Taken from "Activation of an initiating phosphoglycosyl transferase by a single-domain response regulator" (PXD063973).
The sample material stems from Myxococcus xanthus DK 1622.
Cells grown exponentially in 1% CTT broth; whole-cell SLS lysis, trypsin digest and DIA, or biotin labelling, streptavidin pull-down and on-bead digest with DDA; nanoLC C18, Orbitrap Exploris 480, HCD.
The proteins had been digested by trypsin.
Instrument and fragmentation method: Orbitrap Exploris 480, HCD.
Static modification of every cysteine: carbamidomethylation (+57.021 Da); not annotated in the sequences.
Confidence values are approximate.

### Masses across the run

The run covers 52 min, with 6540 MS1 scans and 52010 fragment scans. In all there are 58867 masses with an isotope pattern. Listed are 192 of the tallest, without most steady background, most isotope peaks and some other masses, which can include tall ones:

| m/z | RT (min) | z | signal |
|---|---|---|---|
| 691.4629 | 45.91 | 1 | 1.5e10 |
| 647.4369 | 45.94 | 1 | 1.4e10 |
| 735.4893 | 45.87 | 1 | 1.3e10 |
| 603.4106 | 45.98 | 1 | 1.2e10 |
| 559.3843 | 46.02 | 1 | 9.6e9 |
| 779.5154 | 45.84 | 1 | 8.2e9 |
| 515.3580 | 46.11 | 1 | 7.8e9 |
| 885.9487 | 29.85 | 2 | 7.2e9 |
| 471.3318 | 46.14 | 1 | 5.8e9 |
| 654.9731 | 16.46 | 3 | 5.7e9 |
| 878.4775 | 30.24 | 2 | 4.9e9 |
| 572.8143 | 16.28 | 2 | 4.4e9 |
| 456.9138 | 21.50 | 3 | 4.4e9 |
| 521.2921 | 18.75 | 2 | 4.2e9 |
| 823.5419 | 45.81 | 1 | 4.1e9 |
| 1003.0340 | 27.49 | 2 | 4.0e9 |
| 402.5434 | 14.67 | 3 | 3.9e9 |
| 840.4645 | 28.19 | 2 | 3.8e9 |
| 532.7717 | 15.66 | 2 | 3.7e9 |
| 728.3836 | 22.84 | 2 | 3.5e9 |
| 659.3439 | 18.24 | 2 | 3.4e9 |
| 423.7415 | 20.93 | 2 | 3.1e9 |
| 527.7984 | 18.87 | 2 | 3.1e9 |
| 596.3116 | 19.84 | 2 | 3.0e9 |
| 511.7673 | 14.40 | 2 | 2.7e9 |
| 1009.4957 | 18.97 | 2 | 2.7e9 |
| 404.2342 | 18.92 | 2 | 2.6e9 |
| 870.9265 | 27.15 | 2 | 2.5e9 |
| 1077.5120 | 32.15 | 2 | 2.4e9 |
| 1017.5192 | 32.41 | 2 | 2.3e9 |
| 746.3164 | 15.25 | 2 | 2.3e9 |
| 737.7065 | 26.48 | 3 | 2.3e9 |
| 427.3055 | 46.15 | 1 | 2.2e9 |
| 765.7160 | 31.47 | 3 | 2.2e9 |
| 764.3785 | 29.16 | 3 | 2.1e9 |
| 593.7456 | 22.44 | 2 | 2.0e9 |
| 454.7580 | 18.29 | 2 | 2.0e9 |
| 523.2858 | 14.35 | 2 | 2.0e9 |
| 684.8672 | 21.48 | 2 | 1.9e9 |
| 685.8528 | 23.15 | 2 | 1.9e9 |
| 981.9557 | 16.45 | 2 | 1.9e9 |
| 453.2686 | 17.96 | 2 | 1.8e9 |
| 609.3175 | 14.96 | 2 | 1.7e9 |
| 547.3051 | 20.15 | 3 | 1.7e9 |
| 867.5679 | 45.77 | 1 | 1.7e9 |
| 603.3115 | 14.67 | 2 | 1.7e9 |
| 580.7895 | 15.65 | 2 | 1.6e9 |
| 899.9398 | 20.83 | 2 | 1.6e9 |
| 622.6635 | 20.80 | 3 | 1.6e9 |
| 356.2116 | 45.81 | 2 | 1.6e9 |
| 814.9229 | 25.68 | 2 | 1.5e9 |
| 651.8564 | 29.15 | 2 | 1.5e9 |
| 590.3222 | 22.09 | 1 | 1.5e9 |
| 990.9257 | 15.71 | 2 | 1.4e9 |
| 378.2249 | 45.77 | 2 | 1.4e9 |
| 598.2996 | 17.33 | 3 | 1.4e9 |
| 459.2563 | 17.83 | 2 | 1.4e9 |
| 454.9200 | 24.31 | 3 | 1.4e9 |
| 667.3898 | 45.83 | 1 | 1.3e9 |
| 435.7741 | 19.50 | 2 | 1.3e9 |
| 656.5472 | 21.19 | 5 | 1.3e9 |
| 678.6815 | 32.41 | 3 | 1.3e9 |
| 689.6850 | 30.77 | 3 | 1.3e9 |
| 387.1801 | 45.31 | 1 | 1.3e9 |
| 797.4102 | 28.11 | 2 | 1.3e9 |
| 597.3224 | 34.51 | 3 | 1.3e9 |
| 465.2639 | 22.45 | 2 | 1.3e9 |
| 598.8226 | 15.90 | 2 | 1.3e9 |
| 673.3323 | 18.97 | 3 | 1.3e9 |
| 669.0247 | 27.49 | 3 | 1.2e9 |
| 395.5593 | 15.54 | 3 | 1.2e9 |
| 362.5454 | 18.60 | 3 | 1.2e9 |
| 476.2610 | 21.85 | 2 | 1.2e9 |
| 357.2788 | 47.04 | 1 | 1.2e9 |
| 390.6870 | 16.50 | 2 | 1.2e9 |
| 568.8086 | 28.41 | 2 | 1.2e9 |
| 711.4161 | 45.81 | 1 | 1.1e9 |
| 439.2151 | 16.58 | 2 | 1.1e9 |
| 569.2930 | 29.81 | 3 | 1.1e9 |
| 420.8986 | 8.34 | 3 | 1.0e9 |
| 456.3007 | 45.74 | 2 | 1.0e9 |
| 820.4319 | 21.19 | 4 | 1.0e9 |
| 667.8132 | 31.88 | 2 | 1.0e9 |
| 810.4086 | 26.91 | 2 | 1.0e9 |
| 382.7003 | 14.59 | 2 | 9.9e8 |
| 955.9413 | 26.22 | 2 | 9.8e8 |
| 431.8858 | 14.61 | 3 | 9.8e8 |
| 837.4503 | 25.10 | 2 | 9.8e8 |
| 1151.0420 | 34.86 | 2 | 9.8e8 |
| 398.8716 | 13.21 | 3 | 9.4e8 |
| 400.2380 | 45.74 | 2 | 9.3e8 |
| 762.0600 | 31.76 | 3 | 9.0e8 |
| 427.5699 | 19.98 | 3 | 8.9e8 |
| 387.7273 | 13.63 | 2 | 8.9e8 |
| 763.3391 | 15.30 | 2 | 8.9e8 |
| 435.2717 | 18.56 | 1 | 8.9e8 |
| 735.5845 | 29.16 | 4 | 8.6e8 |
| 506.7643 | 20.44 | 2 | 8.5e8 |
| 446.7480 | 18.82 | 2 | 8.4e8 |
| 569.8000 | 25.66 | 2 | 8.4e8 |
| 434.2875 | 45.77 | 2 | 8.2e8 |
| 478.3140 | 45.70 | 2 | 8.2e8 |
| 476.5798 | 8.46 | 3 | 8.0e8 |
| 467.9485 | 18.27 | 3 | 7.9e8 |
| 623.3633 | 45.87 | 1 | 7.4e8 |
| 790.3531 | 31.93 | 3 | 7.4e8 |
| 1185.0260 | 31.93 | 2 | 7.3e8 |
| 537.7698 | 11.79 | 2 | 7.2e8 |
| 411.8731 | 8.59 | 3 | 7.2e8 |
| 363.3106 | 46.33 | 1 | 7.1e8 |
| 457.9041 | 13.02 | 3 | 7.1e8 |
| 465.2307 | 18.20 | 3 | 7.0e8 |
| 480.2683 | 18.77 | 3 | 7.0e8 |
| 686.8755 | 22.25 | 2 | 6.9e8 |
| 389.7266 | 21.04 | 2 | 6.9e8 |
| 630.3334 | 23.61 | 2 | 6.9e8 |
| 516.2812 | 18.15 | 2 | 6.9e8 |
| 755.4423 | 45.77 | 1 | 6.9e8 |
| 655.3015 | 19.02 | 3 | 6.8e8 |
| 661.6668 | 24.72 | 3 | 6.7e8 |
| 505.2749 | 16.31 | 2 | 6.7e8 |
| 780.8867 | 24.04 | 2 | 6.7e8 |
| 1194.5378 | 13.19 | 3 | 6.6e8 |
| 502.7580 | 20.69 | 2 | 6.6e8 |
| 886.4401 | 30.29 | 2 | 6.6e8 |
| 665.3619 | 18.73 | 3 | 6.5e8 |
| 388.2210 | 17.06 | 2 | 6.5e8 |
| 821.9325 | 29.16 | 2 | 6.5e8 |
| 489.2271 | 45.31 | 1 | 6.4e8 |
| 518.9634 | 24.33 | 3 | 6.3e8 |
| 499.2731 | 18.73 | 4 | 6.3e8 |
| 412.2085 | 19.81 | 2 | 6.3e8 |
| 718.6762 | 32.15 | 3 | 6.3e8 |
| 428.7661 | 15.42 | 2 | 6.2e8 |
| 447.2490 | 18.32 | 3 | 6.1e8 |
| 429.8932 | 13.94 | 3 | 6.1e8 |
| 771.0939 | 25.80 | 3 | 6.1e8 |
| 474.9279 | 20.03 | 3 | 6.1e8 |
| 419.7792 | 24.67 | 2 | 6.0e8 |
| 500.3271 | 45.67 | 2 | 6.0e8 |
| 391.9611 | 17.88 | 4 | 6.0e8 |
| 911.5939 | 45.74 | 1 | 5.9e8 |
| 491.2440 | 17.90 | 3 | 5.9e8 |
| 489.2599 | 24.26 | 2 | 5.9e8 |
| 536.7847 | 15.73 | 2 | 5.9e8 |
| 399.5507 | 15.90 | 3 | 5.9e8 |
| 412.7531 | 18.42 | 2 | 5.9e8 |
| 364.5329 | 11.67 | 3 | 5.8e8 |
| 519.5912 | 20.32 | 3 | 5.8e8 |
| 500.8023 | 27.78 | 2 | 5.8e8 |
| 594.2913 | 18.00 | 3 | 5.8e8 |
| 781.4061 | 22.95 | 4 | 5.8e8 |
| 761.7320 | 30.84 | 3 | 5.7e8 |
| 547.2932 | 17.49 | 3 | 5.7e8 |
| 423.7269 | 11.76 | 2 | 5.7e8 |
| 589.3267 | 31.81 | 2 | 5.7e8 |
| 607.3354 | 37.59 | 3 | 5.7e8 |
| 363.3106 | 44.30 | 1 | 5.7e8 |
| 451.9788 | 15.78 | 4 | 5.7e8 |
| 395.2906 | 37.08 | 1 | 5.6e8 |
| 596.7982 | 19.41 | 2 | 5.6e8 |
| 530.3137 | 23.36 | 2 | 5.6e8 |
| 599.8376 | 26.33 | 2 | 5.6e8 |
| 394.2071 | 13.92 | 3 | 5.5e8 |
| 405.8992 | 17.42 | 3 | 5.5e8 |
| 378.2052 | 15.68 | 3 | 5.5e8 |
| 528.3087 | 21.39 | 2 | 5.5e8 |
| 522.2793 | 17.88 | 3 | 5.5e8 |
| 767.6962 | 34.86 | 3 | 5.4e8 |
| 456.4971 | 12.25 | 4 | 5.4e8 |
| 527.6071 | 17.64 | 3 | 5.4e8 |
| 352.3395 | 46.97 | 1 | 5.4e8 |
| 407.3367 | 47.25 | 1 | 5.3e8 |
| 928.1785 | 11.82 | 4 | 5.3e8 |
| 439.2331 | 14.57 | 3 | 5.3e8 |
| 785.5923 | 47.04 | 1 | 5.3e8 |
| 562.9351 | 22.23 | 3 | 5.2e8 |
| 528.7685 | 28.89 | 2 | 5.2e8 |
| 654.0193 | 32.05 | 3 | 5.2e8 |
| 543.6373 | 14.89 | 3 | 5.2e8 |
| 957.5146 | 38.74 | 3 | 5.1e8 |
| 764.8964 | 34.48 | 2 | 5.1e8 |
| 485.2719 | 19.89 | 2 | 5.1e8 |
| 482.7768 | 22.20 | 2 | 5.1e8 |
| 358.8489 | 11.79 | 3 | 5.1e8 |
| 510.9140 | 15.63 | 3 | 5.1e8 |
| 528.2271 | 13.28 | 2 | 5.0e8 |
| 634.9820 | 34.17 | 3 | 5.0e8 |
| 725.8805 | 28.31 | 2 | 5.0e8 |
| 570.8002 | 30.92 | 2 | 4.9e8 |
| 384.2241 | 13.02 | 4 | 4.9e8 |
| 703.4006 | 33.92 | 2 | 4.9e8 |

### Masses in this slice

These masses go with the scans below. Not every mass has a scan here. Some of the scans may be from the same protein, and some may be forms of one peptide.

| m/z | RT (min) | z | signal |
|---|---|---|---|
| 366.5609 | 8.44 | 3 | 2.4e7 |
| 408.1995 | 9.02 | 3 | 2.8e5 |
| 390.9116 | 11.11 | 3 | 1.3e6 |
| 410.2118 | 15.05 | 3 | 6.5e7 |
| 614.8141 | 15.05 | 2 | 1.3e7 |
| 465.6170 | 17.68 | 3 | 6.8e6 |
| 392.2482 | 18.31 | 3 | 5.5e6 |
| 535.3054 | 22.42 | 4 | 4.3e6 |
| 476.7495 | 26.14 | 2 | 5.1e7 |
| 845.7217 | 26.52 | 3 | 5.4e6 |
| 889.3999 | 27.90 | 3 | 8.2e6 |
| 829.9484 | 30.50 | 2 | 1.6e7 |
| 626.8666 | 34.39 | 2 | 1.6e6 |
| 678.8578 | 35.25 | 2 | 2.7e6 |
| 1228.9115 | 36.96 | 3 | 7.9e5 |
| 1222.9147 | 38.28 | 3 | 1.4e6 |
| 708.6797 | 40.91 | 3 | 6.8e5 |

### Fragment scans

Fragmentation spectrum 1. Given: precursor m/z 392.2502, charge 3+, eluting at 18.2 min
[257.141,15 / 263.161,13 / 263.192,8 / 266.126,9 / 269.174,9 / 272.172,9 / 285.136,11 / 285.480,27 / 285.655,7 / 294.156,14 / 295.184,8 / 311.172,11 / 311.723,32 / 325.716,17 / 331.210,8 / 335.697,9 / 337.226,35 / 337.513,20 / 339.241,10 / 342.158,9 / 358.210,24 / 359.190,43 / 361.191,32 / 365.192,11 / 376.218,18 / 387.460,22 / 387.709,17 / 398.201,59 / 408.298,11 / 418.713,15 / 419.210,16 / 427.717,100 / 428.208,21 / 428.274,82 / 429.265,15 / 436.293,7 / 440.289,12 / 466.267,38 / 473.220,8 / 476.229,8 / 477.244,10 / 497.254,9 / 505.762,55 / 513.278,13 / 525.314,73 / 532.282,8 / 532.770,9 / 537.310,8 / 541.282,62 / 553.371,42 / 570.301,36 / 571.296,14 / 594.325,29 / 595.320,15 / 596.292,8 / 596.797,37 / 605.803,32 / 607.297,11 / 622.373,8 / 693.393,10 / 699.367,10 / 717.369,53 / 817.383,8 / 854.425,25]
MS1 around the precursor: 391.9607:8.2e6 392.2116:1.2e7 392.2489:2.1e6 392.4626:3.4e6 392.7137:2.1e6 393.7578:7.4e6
Proposed peptide: TLKPLPPPVGR - 85%
Assigned peaks: 263.161 [y5 2+] | 325.716 [b6 2+] | 331.210 [y3] | 440.289 [b4] | 525.314 [y5] | 553.371 [b5] | 622.373 [y6]
Apparently also in the isolation window: QLLEAGVHFGHQTK (4+, m/z 391.96): 376.218 [y3] | 513.278 [y4] | 570.301 [y5] | 717.369 [y6] | 854.425 [y7]

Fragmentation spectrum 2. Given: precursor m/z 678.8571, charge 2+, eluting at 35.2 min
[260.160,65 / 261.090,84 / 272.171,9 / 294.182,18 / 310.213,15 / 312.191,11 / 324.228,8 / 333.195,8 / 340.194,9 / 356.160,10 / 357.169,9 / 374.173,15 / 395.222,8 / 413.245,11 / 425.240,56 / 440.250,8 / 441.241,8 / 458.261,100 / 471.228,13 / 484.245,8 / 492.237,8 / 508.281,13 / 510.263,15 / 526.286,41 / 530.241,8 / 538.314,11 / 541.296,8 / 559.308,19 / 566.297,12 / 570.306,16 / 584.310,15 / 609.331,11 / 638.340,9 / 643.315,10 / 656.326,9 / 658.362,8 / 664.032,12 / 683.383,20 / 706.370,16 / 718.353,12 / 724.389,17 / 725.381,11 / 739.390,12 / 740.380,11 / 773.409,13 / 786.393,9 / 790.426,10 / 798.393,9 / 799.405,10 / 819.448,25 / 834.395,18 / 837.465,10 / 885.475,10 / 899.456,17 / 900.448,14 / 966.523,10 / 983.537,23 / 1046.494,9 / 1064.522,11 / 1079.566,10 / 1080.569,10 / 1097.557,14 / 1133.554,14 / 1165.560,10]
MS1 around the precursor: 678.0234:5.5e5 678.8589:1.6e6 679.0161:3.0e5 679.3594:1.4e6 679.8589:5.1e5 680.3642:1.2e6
Proposed peptide: EMLPIVDTPTLQ - 99%
Assigned peaks: 260.160 [y2] | 261.090 [b2] | 294.182 [internal PTL-H2O] | 310.213 [internal PIV] | 312.191 [internal PTL] | 324.228 [internal LPI] | 356.160 [b3-H2O] | 374.173 [b3] | 425.240 [internal PIVD] | 440.250 [y4-H2O] | 441.241 [y4-NH3] | 458.261 [y4] | 471.228 [b4] | 526.286 [internal PIVDT] | 541.296 [y5-H2O] | 559.308 [y5] | 566.297 [b5-H2O] | 584.310 [b5] | 656.326 [y6-H2O] | 683.383 [b6] | 773.409 [y7] | 798.393 [b7] | 899.456 [b8] | 966.523 [y9-NH3] | 983.537 [y9] | 1097.557 [b10]

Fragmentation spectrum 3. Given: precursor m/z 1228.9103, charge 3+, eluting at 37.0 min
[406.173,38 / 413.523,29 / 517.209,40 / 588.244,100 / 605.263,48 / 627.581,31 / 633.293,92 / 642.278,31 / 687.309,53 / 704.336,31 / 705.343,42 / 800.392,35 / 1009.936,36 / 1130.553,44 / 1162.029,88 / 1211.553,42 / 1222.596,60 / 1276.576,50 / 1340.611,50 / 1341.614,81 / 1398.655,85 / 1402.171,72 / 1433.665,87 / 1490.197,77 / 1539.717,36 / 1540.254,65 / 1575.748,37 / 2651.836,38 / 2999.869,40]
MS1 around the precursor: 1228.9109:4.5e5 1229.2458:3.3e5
Proposed peptide: QYNQAVIALMEVPESETHM(+15.99)YGIAAGTDLGDGVMR as its M+2 isotope - 40%; QYNQAVIALMEVPESETHMYGIAAGTDLGDGVM(+15.99)R as its M+2 isotope - 20%
Assigned peaks, assuming the first: 406.173 [b3] | 517.209 [b4-NH3] | 588.244 [b5-NH3] | 605.263 [b5] | 687.309 [b6-NH3] | 704.336 [b6] | 705.343 [b6 iso1] | 800.392 [b7-NH3] | 1162.029 [y22 2+] | 1211.553 [y23 2+] | 1341.614 [y25 2+] | 1402.171 [b26-H2O 2+] | 1433.665 [y27 2+] | 1490.197 [y28 2+] | 1539.717 [y29 2+]

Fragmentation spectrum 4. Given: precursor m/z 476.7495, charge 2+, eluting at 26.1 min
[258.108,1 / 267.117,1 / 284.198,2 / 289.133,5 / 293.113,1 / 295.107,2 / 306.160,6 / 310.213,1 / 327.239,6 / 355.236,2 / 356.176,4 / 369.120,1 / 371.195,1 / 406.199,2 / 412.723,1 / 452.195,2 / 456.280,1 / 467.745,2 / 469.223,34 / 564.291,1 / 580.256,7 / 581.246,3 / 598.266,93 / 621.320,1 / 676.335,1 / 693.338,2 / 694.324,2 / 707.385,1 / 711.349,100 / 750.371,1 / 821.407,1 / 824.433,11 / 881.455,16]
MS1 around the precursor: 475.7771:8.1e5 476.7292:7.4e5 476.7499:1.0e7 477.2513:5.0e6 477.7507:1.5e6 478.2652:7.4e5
Proposed peptide: AGLLEYMR - 99%
Assigned peaks: 284.198 [internal GLL] | 289.133 [y2-NH3] | 293.113 [internal EY] | 306.160 [y2] | 327.239 [a4] | 355.236 [b4] | 356.176 [y5 2+] | 406.199 [internal LEY] | 412.723 [y6 2+] | 452.195 [y3-NH3] | 467.745 [p-H2O 2+] | 469.223 [y3] | 580.256 [y4-H2O] | 598.266 [y4] | 693.338 [y5-H2O] | 694.324 [y5-NH3] | 711.349 [y5] | 824.433 [y6] | 881.455 [y7]

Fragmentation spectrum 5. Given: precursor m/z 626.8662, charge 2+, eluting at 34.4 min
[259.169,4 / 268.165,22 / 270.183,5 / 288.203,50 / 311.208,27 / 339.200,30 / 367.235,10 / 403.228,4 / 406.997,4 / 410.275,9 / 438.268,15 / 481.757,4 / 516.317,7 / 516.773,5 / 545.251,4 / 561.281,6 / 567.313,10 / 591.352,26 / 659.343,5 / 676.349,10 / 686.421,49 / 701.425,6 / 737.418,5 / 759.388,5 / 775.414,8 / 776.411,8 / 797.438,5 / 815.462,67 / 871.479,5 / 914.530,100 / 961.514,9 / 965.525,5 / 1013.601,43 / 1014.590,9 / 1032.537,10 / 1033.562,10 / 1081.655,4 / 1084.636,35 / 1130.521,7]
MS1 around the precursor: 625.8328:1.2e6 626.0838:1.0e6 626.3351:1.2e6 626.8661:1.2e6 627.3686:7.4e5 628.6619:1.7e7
Proposed peptide: APAVVEGLLDLR - 99%
Assigned peaks: 268.165 [internal PAV] | 270.183 [internal AVV] | 288.203 [y2] | 311.208 [a4] | 339.200 [b4] | 367.235 [internal PAVV] | 403.228 [y3] | 410.275 [a5] | 438.268 [b5] | 516.317 [y4] | 567.313 [b6] | 591.352 [y11 2+] | 686.421 [y6] | 737.418 [b8] | 815.462 [y7] | 914.530 [y8] | 965.525 [b10] | 1013.601 [y9] | 1084.636 [y10]

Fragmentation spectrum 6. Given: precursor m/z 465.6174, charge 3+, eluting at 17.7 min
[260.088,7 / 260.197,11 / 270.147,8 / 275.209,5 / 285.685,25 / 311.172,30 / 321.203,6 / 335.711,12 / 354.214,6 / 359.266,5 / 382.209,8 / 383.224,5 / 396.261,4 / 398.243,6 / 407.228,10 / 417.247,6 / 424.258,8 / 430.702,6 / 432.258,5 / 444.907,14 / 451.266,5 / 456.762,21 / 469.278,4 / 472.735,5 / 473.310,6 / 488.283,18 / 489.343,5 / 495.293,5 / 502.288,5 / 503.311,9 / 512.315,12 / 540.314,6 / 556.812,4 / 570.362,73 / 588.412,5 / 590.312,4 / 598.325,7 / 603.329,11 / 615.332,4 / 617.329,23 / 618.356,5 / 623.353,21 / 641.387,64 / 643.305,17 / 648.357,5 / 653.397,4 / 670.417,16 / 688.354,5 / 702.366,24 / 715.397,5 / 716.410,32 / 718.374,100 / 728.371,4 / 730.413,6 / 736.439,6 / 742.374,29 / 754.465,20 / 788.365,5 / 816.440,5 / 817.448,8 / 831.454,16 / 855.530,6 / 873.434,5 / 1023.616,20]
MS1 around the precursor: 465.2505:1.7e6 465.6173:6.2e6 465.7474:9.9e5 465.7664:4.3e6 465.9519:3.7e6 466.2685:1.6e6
Proposed peptide: TAAKPATIAPNVIK - 99%
Assigned peaks: 260.197 [y2] | 270.147 [internal PAT] | 285.685 [y5 2+] | 311.172 [internal PNV] | 321.203 [y6 2+] | 354.214 [b4-H2O] | 359.266 [y3] | 382.209 [internal APNV] | 398.243 [internal KPAT] | 424.258 [internal PNVI] | 451.266 [b5-H2O] | 469.278 [b5] | 473.310 [y4] | 503.311 [y10-H2O 2+] | 512.315 [y10 2+] | 540.314 [b6] | 570.362 [y5] | 623.353 [b7-H2O] | 736.439 [b8-H2O] | 855.530 [y8] | 1023.616 [y10]
Apparently also in the isolation window: VLTEALER (2+, m/z 465.77): 417.247 [y3] | 488.283 [y4] | 617.329 [y5] | 718.374 [y6] | 831.454 [y7]

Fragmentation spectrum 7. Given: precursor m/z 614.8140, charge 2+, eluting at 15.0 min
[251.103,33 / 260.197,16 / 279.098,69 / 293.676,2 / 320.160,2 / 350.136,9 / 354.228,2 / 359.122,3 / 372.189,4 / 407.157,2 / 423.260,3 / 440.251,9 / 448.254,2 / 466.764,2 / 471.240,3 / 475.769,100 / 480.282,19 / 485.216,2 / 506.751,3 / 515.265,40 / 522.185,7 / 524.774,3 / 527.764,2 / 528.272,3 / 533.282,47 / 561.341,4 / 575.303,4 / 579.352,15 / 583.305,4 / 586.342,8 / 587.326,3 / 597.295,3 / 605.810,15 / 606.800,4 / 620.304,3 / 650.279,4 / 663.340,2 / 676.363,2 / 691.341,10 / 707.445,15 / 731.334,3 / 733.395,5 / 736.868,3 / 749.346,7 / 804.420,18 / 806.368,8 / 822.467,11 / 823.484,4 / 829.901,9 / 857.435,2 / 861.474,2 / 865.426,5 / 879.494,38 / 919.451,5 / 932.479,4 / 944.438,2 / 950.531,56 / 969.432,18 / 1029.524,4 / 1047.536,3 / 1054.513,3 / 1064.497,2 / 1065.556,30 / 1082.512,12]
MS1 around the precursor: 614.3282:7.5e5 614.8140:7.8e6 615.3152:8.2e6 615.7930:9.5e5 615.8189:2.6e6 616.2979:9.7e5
Proposed peptide: YDAGDKVGYLK - 99%
Assigned peaks: 251.103 [a2] | 260.197 [y2] | 279.098 [b2] | 320.160 [internal VGY] | 350.136 [b3] | 354.228 [y6 2+] | 359.122 [internal DAGD] | 372.189 [internal AGDK] | 407.157 [b4] | 423.260 [y3] | 440.251 [y8 2+] | 448.254 [internal KVGY] | 466.764 [y9-H2O 2+] | 475.769 [y9 2+] | 480.282 [y4] | 485.216 [b9 2+] | 522.185 [b5] | 524.774 [y10-NH3 2+] | 533.282 [y10 2+] | 579.352 [y5] | 605.810 [p-H2O 2+] | 650.279 [b6] | 707.445 [y6] | 731.334 [b7-H2O] | 749.346 [b7] | 806.368 [b8] | 822.467 [y7] | 879.494 [y8] | 950.531 [y9] | 969.432 [b9] | 1064.497 [b10-H2O] | 1065.556 [y10] | 1082.512 [b10]

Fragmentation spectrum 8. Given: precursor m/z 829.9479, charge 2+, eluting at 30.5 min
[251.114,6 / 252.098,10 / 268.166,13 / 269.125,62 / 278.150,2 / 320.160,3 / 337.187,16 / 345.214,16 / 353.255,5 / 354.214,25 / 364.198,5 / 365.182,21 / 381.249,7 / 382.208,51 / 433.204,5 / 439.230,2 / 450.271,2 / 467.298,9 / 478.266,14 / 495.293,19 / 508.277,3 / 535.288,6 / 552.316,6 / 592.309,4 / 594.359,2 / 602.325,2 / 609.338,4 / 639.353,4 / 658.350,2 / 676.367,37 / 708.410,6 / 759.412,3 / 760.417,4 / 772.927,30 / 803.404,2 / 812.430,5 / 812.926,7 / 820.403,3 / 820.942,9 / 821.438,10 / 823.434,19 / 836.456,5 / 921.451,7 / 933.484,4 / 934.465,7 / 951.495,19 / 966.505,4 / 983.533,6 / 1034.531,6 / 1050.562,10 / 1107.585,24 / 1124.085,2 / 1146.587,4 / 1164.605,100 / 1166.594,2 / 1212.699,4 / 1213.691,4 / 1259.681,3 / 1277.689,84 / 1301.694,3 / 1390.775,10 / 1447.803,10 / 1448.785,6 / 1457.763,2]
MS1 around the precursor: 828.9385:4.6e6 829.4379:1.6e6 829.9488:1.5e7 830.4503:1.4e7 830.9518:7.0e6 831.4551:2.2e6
Proposed peptide: NPGIIGGVQFPAYTPK - 99%
Assigned peaks: 251.114 [b3-H2O] | 252.098 [b3-NH3] | 268.166 [internal PGI] | 269.125 [b3] | 345.214 [y3] | 354.214 [a4] | 364.198 [b4-H2O] | 365.182 [b4-NH3] | 381.249 [internal PGII] | 382.208 [b4] | 467.298 [a5] | 478.266 [b5-NH3] | 495.293 [b5] | 508.277 [y4] | 535.288 [b6-NH3] | 552.316 [b6] | 592.309 [b7-NH3] | 609.338 [b7] | 639.353 [y12 2+] | 658.350 [y6-H2O] | 676.367 [y6] | 708.410 [b8] | 772.927 [y15 2+] | 820.942 [p-H2O 2+] | 821.438 [p-NH3 2+] | 823.434 [y7] | 836.456 [b9] | 933.484 [y8-H2O] | 934.465 [y8-NH3] | 951.495 [y8] | 966.505 [b10-NH3] | 983.533 [b10] | 1050.562 [y9] | 1107.585 [y10] | 1146.587 [y11-H2O] | 1164.605 [y11] | 1259.681 [y12-H2O] | 1277.689 [y12] | 1390.775 [y13] | 1447.803 [y14]

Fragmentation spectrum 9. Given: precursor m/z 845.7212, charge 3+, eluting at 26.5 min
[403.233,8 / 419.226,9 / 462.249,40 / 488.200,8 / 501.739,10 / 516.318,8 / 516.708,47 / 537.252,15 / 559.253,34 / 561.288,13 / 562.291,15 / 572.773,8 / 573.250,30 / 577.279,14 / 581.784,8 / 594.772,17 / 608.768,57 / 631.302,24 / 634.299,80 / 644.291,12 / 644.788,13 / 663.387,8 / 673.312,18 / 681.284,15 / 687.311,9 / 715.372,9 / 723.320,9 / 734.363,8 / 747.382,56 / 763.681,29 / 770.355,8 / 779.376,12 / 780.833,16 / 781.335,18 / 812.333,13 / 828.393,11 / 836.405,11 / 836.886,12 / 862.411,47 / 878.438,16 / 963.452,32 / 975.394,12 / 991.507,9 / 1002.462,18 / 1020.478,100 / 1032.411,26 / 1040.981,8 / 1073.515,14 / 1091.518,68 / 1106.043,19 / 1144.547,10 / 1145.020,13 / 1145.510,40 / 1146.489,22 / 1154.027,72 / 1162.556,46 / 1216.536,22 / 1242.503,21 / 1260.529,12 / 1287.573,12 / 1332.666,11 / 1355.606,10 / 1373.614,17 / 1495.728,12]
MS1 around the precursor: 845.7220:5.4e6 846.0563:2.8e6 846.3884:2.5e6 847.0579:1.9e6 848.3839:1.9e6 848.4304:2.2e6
Proposed peptide: EVPESETHMYGIAAGTDLGDGVMR - 99%
Assigned peaks: 462.249 [y4] | 501.739 [y10-H2O 2+] | 537.252 [y11-H2O 2+] | 572.773 [y12-H2O 2+] | 577.279 [y5] | 581.784 [y12 2+] | 634.299 [y6] | 681.284 [internal PESETH] | 687.311 [b12 2+] | 747.382 [y7] | 862.411 [y8] | 963.452 [y9] | 1002.462 [y10-H2O] | 1020.478 [y10] | 1040.981 [y20 2+] | 1073.515 [y11-H2O] | 1091.518 [y11] | 1144.547 [y12-H2O] | 1145.020 [y22-H2O 2+] | 1154.027 [y22 2+] | 1162.556 [y12] | 1242.503 [b11-H2O] | 1260.529 [b11] | 1332.666 [y14] | 1355.606 [b12-H2O] | 1373.614 [b12] | 1495.728 [y15]

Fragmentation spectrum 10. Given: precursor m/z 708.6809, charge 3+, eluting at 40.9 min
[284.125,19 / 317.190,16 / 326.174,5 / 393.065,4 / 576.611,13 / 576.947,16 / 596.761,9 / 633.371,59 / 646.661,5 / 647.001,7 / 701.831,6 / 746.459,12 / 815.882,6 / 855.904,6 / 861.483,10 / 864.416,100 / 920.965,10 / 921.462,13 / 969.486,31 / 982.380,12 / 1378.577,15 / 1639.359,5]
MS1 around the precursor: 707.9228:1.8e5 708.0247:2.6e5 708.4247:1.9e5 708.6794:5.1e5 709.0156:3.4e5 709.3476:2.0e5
Proposed peptide: no confident match

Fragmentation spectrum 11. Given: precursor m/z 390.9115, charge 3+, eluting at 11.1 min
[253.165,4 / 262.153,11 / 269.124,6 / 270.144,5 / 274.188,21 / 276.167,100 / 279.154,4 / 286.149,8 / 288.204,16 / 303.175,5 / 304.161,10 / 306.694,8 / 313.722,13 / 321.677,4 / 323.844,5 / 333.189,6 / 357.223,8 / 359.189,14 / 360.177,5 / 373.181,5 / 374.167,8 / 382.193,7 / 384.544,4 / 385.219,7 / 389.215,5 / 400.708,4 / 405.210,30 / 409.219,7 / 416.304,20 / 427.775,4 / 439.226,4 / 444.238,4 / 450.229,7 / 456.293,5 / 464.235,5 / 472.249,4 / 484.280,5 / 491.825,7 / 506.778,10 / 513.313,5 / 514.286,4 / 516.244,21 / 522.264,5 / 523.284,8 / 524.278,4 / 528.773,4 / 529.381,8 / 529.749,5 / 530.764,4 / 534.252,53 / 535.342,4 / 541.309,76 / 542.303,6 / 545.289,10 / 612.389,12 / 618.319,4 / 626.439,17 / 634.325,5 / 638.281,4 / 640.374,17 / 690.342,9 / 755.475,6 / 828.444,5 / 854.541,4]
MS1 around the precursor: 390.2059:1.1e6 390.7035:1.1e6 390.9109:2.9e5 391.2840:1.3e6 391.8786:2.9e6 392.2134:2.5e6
Proposed peptide: TSKVEPLIRK - 90%
Assigned peaks: 313.722 [y5 2+] | 321.677 [b6 2+] | 416.304 [y3] | 427.775 [y7 2+] | 491.825 [y8 2+] | 529.381 [y4] | 535.342 [y9 2+] | 545.289 [b5] | 626.439 [y5] | 755.475 [y6] | 854.541 [y7]
Apparently also in the isolation window: ERVVGVETER (3+, m/z 391.88): 286.149 [b2] | 304.161 [y2] | 385.219 [b3] | 405.210 [y3] | 534.252 [y4] | 541.309 [b5] | 640.374 [b6] | 690.342 [y6]

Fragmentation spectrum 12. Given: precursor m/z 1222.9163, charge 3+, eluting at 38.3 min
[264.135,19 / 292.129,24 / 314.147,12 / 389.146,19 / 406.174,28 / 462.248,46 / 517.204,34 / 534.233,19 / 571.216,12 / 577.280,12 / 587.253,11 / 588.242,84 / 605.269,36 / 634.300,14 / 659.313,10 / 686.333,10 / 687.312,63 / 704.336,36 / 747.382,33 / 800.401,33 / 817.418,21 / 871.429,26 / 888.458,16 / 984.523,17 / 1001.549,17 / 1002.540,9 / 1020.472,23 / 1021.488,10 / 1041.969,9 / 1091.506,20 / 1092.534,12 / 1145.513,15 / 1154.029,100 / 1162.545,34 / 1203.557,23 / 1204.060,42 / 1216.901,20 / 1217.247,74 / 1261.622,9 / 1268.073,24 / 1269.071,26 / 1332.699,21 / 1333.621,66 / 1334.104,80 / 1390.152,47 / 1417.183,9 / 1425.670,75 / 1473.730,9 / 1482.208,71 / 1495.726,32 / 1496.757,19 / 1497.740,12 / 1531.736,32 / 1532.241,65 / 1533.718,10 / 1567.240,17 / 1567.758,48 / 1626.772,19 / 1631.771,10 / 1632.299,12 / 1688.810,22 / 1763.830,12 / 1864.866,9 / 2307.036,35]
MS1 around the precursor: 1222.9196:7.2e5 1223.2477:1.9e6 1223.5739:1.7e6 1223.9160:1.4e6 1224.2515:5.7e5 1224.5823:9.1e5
Against scan 9, this peptide measures about 1131.59 Da heavier. The peaks in common include that scan's y5, y6, y7, y10, y11, y12, y15 and y22 2+.
Proposed peptide: QYNQAVIALMEVPESETHMYGIAAGTDLGDGVMR - 99%
Assigned peaks: 264.135 [a2] | 292.129 [b2] | 314.147 [internal NQA] | 389.146 [b3-NH3] | 406.174 [b3] | 462.248 [y4] | 517.204 [b4-NH3] | 534.233 [b4] | 577.280 [y5] | 587.253 [b5-H2O] | 588.242 [b5-NH3] | 605.269 [b5] | 634.300 [y6] | 686.333 [b6-H2O] | 687.312 [b6-NH3] | 704.336 [b6] | 747.382 [y7] | 800.401 [b7-NH3] | 817.418 [b7] | 871.429 [b8-NH3] | 888.458 [b8] | 984.523 [b9-NH3] | 1001.549 [b9] | 1020.472 [y10] | 1091.506 [y11] | 1145.513 [y12-NH3] | 1154.029 [y22 2+] | 1162.545 [y12] | 1203.557 [y23 2+] | 1204.060 [y23 2+ iso1] | 1216.901 [p-H2O 3+] | 1217.247 [p-NH3 3+] | 1261.622 [b11] | 1268.073 [y24 2+] | 1333.621 [y25 2+] | 1390.152 [y26 2+] | 1425.670 [y27 2+] | 1482.208 [y28 2+] | 1495.726 [y15] | 1531.736 [y29 2+] | 1532.241 [y29 2+ iso1] | 1567.240 [y30 2+] | 1626.772 [y16] | 1631.771 [b31 2+] | 1763.830 [y17] | 1864.866 [y18] | 2307.036 [y22]

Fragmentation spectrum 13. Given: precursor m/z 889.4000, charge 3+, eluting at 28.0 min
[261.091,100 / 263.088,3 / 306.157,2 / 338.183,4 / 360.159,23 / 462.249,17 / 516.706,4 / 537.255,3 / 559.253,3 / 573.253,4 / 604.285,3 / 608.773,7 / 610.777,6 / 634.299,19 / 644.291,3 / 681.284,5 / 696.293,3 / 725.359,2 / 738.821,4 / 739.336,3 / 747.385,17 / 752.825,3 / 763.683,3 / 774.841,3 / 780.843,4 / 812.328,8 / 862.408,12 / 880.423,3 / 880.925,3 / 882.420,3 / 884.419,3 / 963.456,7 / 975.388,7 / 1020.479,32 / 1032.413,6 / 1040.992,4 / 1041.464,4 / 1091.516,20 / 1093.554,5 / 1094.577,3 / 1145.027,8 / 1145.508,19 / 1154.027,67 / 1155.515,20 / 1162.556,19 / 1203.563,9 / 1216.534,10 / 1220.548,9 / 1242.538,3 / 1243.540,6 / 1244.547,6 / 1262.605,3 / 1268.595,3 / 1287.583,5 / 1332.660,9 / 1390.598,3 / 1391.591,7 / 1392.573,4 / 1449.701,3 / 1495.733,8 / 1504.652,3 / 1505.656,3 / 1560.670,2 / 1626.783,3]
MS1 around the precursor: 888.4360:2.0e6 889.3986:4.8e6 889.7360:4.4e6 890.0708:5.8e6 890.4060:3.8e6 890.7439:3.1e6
Compared with scan 9, this peptide measures about 131.04 Da heavier. Recurring here: that scan's y9, y10, y11, y12, y14, y15, y20 2+ and y22 2+. Shifted by that mass, divided by the ion's charge: scan 9's b12 to 1504.652 (b13 here), b12 2+ to 752.825 (b13 2+ here).
Proposed peptide: MEVPESETHMYGIAAGTDLGDGVMR - 99%
Assigned peaks: 261.091 [b2] | 306.157 [y2] | 360.159 [b3] | 462.249 [y4] | 537.255 [y11-H2O 2+] | 634.299 [y6] | 681.284 [internal PESETH] | 696.293 [b12 2+] | 747.385 [y7] | 752.825 [b13 2+] | 862.408 [y8] | 882.420 [y17 2+] | 963.456 [y9] | 1020.479 [y10] | 1040.992 [y20 2+] | 1091.516 [y11] | 1145.027 [y22-H2O 2+] | 1145.508 [y12-NH3] | 1154.027 [y22 2+] | 1162.556 [y12] | 1203.563 [y23 2+] | 1332.660 [y14] | 1495.733 [y15] | 1504.652 [b13] | 1505.656 [b13 iso1] | 1626.783 [y16]

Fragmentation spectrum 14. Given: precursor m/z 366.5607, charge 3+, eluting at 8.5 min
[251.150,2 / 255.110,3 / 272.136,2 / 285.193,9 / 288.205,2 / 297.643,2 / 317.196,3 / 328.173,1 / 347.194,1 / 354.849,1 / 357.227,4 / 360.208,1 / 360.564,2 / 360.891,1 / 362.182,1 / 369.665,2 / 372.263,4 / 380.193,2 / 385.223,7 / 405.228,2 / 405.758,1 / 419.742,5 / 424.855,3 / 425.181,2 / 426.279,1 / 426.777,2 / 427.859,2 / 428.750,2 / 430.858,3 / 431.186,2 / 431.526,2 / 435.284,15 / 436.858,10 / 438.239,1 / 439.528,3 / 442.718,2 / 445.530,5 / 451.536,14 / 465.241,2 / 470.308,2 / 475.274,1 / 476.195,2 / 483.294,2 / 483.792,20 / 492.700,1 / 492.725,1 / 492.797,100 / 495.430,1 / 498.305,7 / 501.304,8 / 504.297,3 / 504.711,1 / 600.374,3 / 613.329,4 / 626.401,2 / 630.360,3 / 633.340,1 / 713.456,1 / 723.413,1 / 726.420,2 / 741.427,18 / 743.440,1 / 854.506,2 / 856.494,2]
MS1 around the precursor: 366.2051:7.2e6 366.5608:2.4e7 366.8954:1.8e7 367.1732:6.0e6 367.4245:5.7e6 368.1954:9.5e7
Proposed peptide: IDRIVEKPK - 99%
Assigned peaks: 272.136 [internal DR] | 357.227 [y6 2+] | 360.564 [p-H2O 3+] | 360.891 [p-NH3 3+] | 372.263 [y3] | 385.223 [b3] | 426.279 [y7-H2O 2+] | 435.284 [y7 2+] | 470.308 [a4] | 483.294 [y4-H2O] | 483.792 [y8-H2O 2+] | 492.797 [y8 2+] | 498.305 [b4] | 501.304 [y4] | 600.374 [y5] | 713.456 [y6] | 726.420 [b6] | 854.506 [b7]
Apparently also in the isolation window: RGNHEVMVR (3+, m/z 366.53): 328.173 [b3] | 405.228 [y3] | 504.297 [y4] | 633.340 [y5]

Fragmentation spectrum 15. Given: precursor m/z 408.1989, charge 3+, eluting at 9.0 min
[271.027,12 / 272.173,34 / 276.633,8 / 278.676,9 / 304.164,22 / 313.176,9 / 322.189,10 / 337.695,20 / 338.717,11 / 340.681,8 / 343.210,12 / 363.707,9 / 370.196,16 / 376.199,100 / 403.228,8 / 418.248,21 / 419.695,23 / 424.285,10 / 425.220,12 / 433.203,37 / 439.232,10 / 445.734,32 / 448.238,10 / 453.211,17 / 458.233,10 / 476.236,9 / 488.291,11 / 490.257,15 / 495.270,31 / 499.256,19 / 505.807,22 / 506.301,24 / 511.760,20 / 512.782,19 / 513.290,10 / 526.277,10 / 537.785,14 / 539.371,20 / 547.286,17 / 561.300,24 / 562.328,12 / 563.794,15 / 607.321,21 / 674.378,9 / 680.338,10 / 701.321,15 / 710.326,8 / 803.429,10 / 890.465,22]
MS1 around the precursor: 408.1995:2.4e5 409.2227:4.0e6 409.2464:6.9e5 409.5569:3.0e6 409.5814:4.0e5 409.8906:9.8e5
Proposed peptide: EAALHAGDDAPR - 90%
Assigned peaks: 272.173 [y2] | 343.210 [y3] | 419.695 [y8 2+] | 458.233 [y4] | 476.236 [y9 2+] | 511.760 [y10 2+] | 701.321 [y7]

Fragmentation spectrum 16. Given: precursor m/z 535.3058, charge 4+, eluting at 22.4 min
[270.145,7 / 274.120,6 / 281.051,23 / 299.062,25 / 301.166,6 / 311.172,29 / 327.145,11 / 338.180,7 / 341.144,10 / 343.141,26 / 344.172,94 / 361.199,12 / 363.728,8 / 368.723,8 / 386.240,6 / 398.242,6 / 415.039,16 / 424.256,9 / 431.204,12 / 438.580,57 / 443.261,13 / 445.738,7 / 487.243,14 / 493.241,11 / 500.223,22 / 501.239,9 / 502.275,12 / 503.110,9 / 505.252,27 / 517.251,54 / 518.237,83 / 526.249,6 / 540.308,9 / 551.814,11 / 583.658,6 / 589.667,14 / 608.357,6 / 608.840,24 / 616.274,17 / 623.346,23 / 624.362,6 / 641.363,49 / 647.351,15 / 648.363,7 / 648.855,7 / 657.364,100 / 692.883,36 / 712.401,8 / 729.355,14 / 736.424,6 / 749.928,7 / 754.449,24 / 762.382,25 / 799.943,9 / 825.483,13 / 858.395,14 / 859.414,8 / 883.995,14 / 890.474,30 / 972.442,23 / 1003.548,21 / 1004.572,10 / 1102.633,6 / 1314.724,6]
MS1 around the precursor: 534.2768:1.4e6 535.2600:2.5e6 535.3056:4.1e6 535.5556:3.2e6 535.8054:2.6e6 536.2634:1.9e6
Compared with scan 6, this peptide measures about 743.36 Da heavier. The peaks in common include that scan's b6. Moved by the same mass, divided by the ion's charge: that scan's y2 to 1003.548 (y10 here), y3 to 1102.633 (y11 here), y5 2+ to 657.364 (y13 2+ here), y6 2+ to 692.883 (y14 2+ here), y10 2+ to 883.995 (y18 2+ here).
Proposed peptide: TAAKPATIAPNVIKDGFGPAAK - 99%
Assigned peaks: 270.145 [internal PAT] | 311.172 [internal PNV] | 368.723 [b8-H2O 2+] | 386.240 [y4] | 398.242 [internal KPAT] | 424.256 [internal PNVI] | 438.580 [y13 3+] | 443.261 [y5] | 445.738 [y9 2+] | 502.275 [y10 2+] | 540.308 [b6] | 551.814 [y11 2+] | 589.667 [y18 3+] | 608.840 [y12 2+] | 623.346 [b7-H2O] | 641.363 [b7] | 647.351 [y7] | 648.363 [y13-H2O 2+] | 648.855 [y13-NH3 2+] | 657.364 [y13 2+] | 692.883 [y14 2+] | 736.424 [b8-H2O] | 754.449 [b8] | 762.382 [y8] | 799.943 [y16 2+] | 825.483 [b9] | 883.995 [y18 2+] | 890.474 [y9] | 1003.548 [y10] | 1102.633 [y11]

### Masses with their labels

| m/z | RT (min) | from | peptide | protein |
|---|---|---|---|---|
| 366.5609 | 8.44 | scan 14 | IDRIVEKPK | galU |
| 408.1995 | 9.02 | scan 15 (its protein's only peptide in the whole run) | EAALHAGDDAPR | Tetratricopeptide repeat/ClpX C4-type zinc finger protein (Q1D4N2) (rests on one peptide) |
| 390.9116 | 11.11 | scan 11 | TSKVEPLIRK | galU |
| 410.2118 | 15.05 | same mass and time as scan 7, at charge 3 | YDAGDKVGYLK | galU |
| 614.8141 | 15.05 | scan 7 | YDAGDKVGYLK | galU |
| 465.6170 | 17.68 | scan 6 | TAAKPATIAPNVIK | Peptidase, M4 (Thermolysin) family (Q1D8Q2) |
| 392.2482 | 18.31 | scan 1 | TLKPLPPPVGR | Peptidase, M4 (Thermolysin) family (Q1D8Q2) |
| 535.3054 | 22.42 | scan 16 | TAAKPATIAPNVIKDGFGPAAK | Peptidase, M4 (Thermolysin) family (Q1D8Q2) |
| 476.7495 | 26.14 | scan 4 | AGLLEYMR | galU |
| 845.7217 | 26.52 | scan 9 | EVPESETHMYGIAAGTDLGDGVMR | galU |
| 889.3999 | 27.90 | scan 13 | MEVPESETHMYGIAAGTDLGDGVMR | galU |
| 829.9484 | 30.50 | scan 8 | NPGIIGGVQFPAYTPK | Peptidase, M4 (Thermolysin) family (Q1D8Q2) |
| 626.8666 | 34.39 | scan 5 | APAVVEGLLDLR | Chemotaxis protein, CheW (Q1CX11) |
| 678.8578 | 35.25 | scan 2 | EMLPIVDTPTLQ | galU |
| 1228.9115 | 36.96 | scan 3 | QYNQAVIALMEVPESETHM(+15.99)YGIAAGTDLGDGVMR as its M+2 isotope (only a guess) | galU, if the peptide is right |
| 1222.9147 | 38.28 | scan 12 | QYNQAVIALMEVPESETHMYGIAAGTDLGDGVMR | galU |
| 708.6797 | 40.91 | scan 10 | unlabelled | - |

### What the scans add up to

- Scans 1, 6, 8 and 16: 4 peptides of Peptidase, M4 (Thermolysin) family (MXAN_2754, Q1D8Q2). These scans cover residues 25-46, 56-66 and 95-110 of its 725 residues.
- Scans 2, 4, 7, 9, 11, 12, 13 and 14: 8 peptides of UTP--glucose-1-phosphate uridylyltransferase (galU, Q1DCE1). These scans cover residues 5-14, 36-47, 159-201, 261-271 and 285-292 of its 300 residues. Scan 3 may belong here too.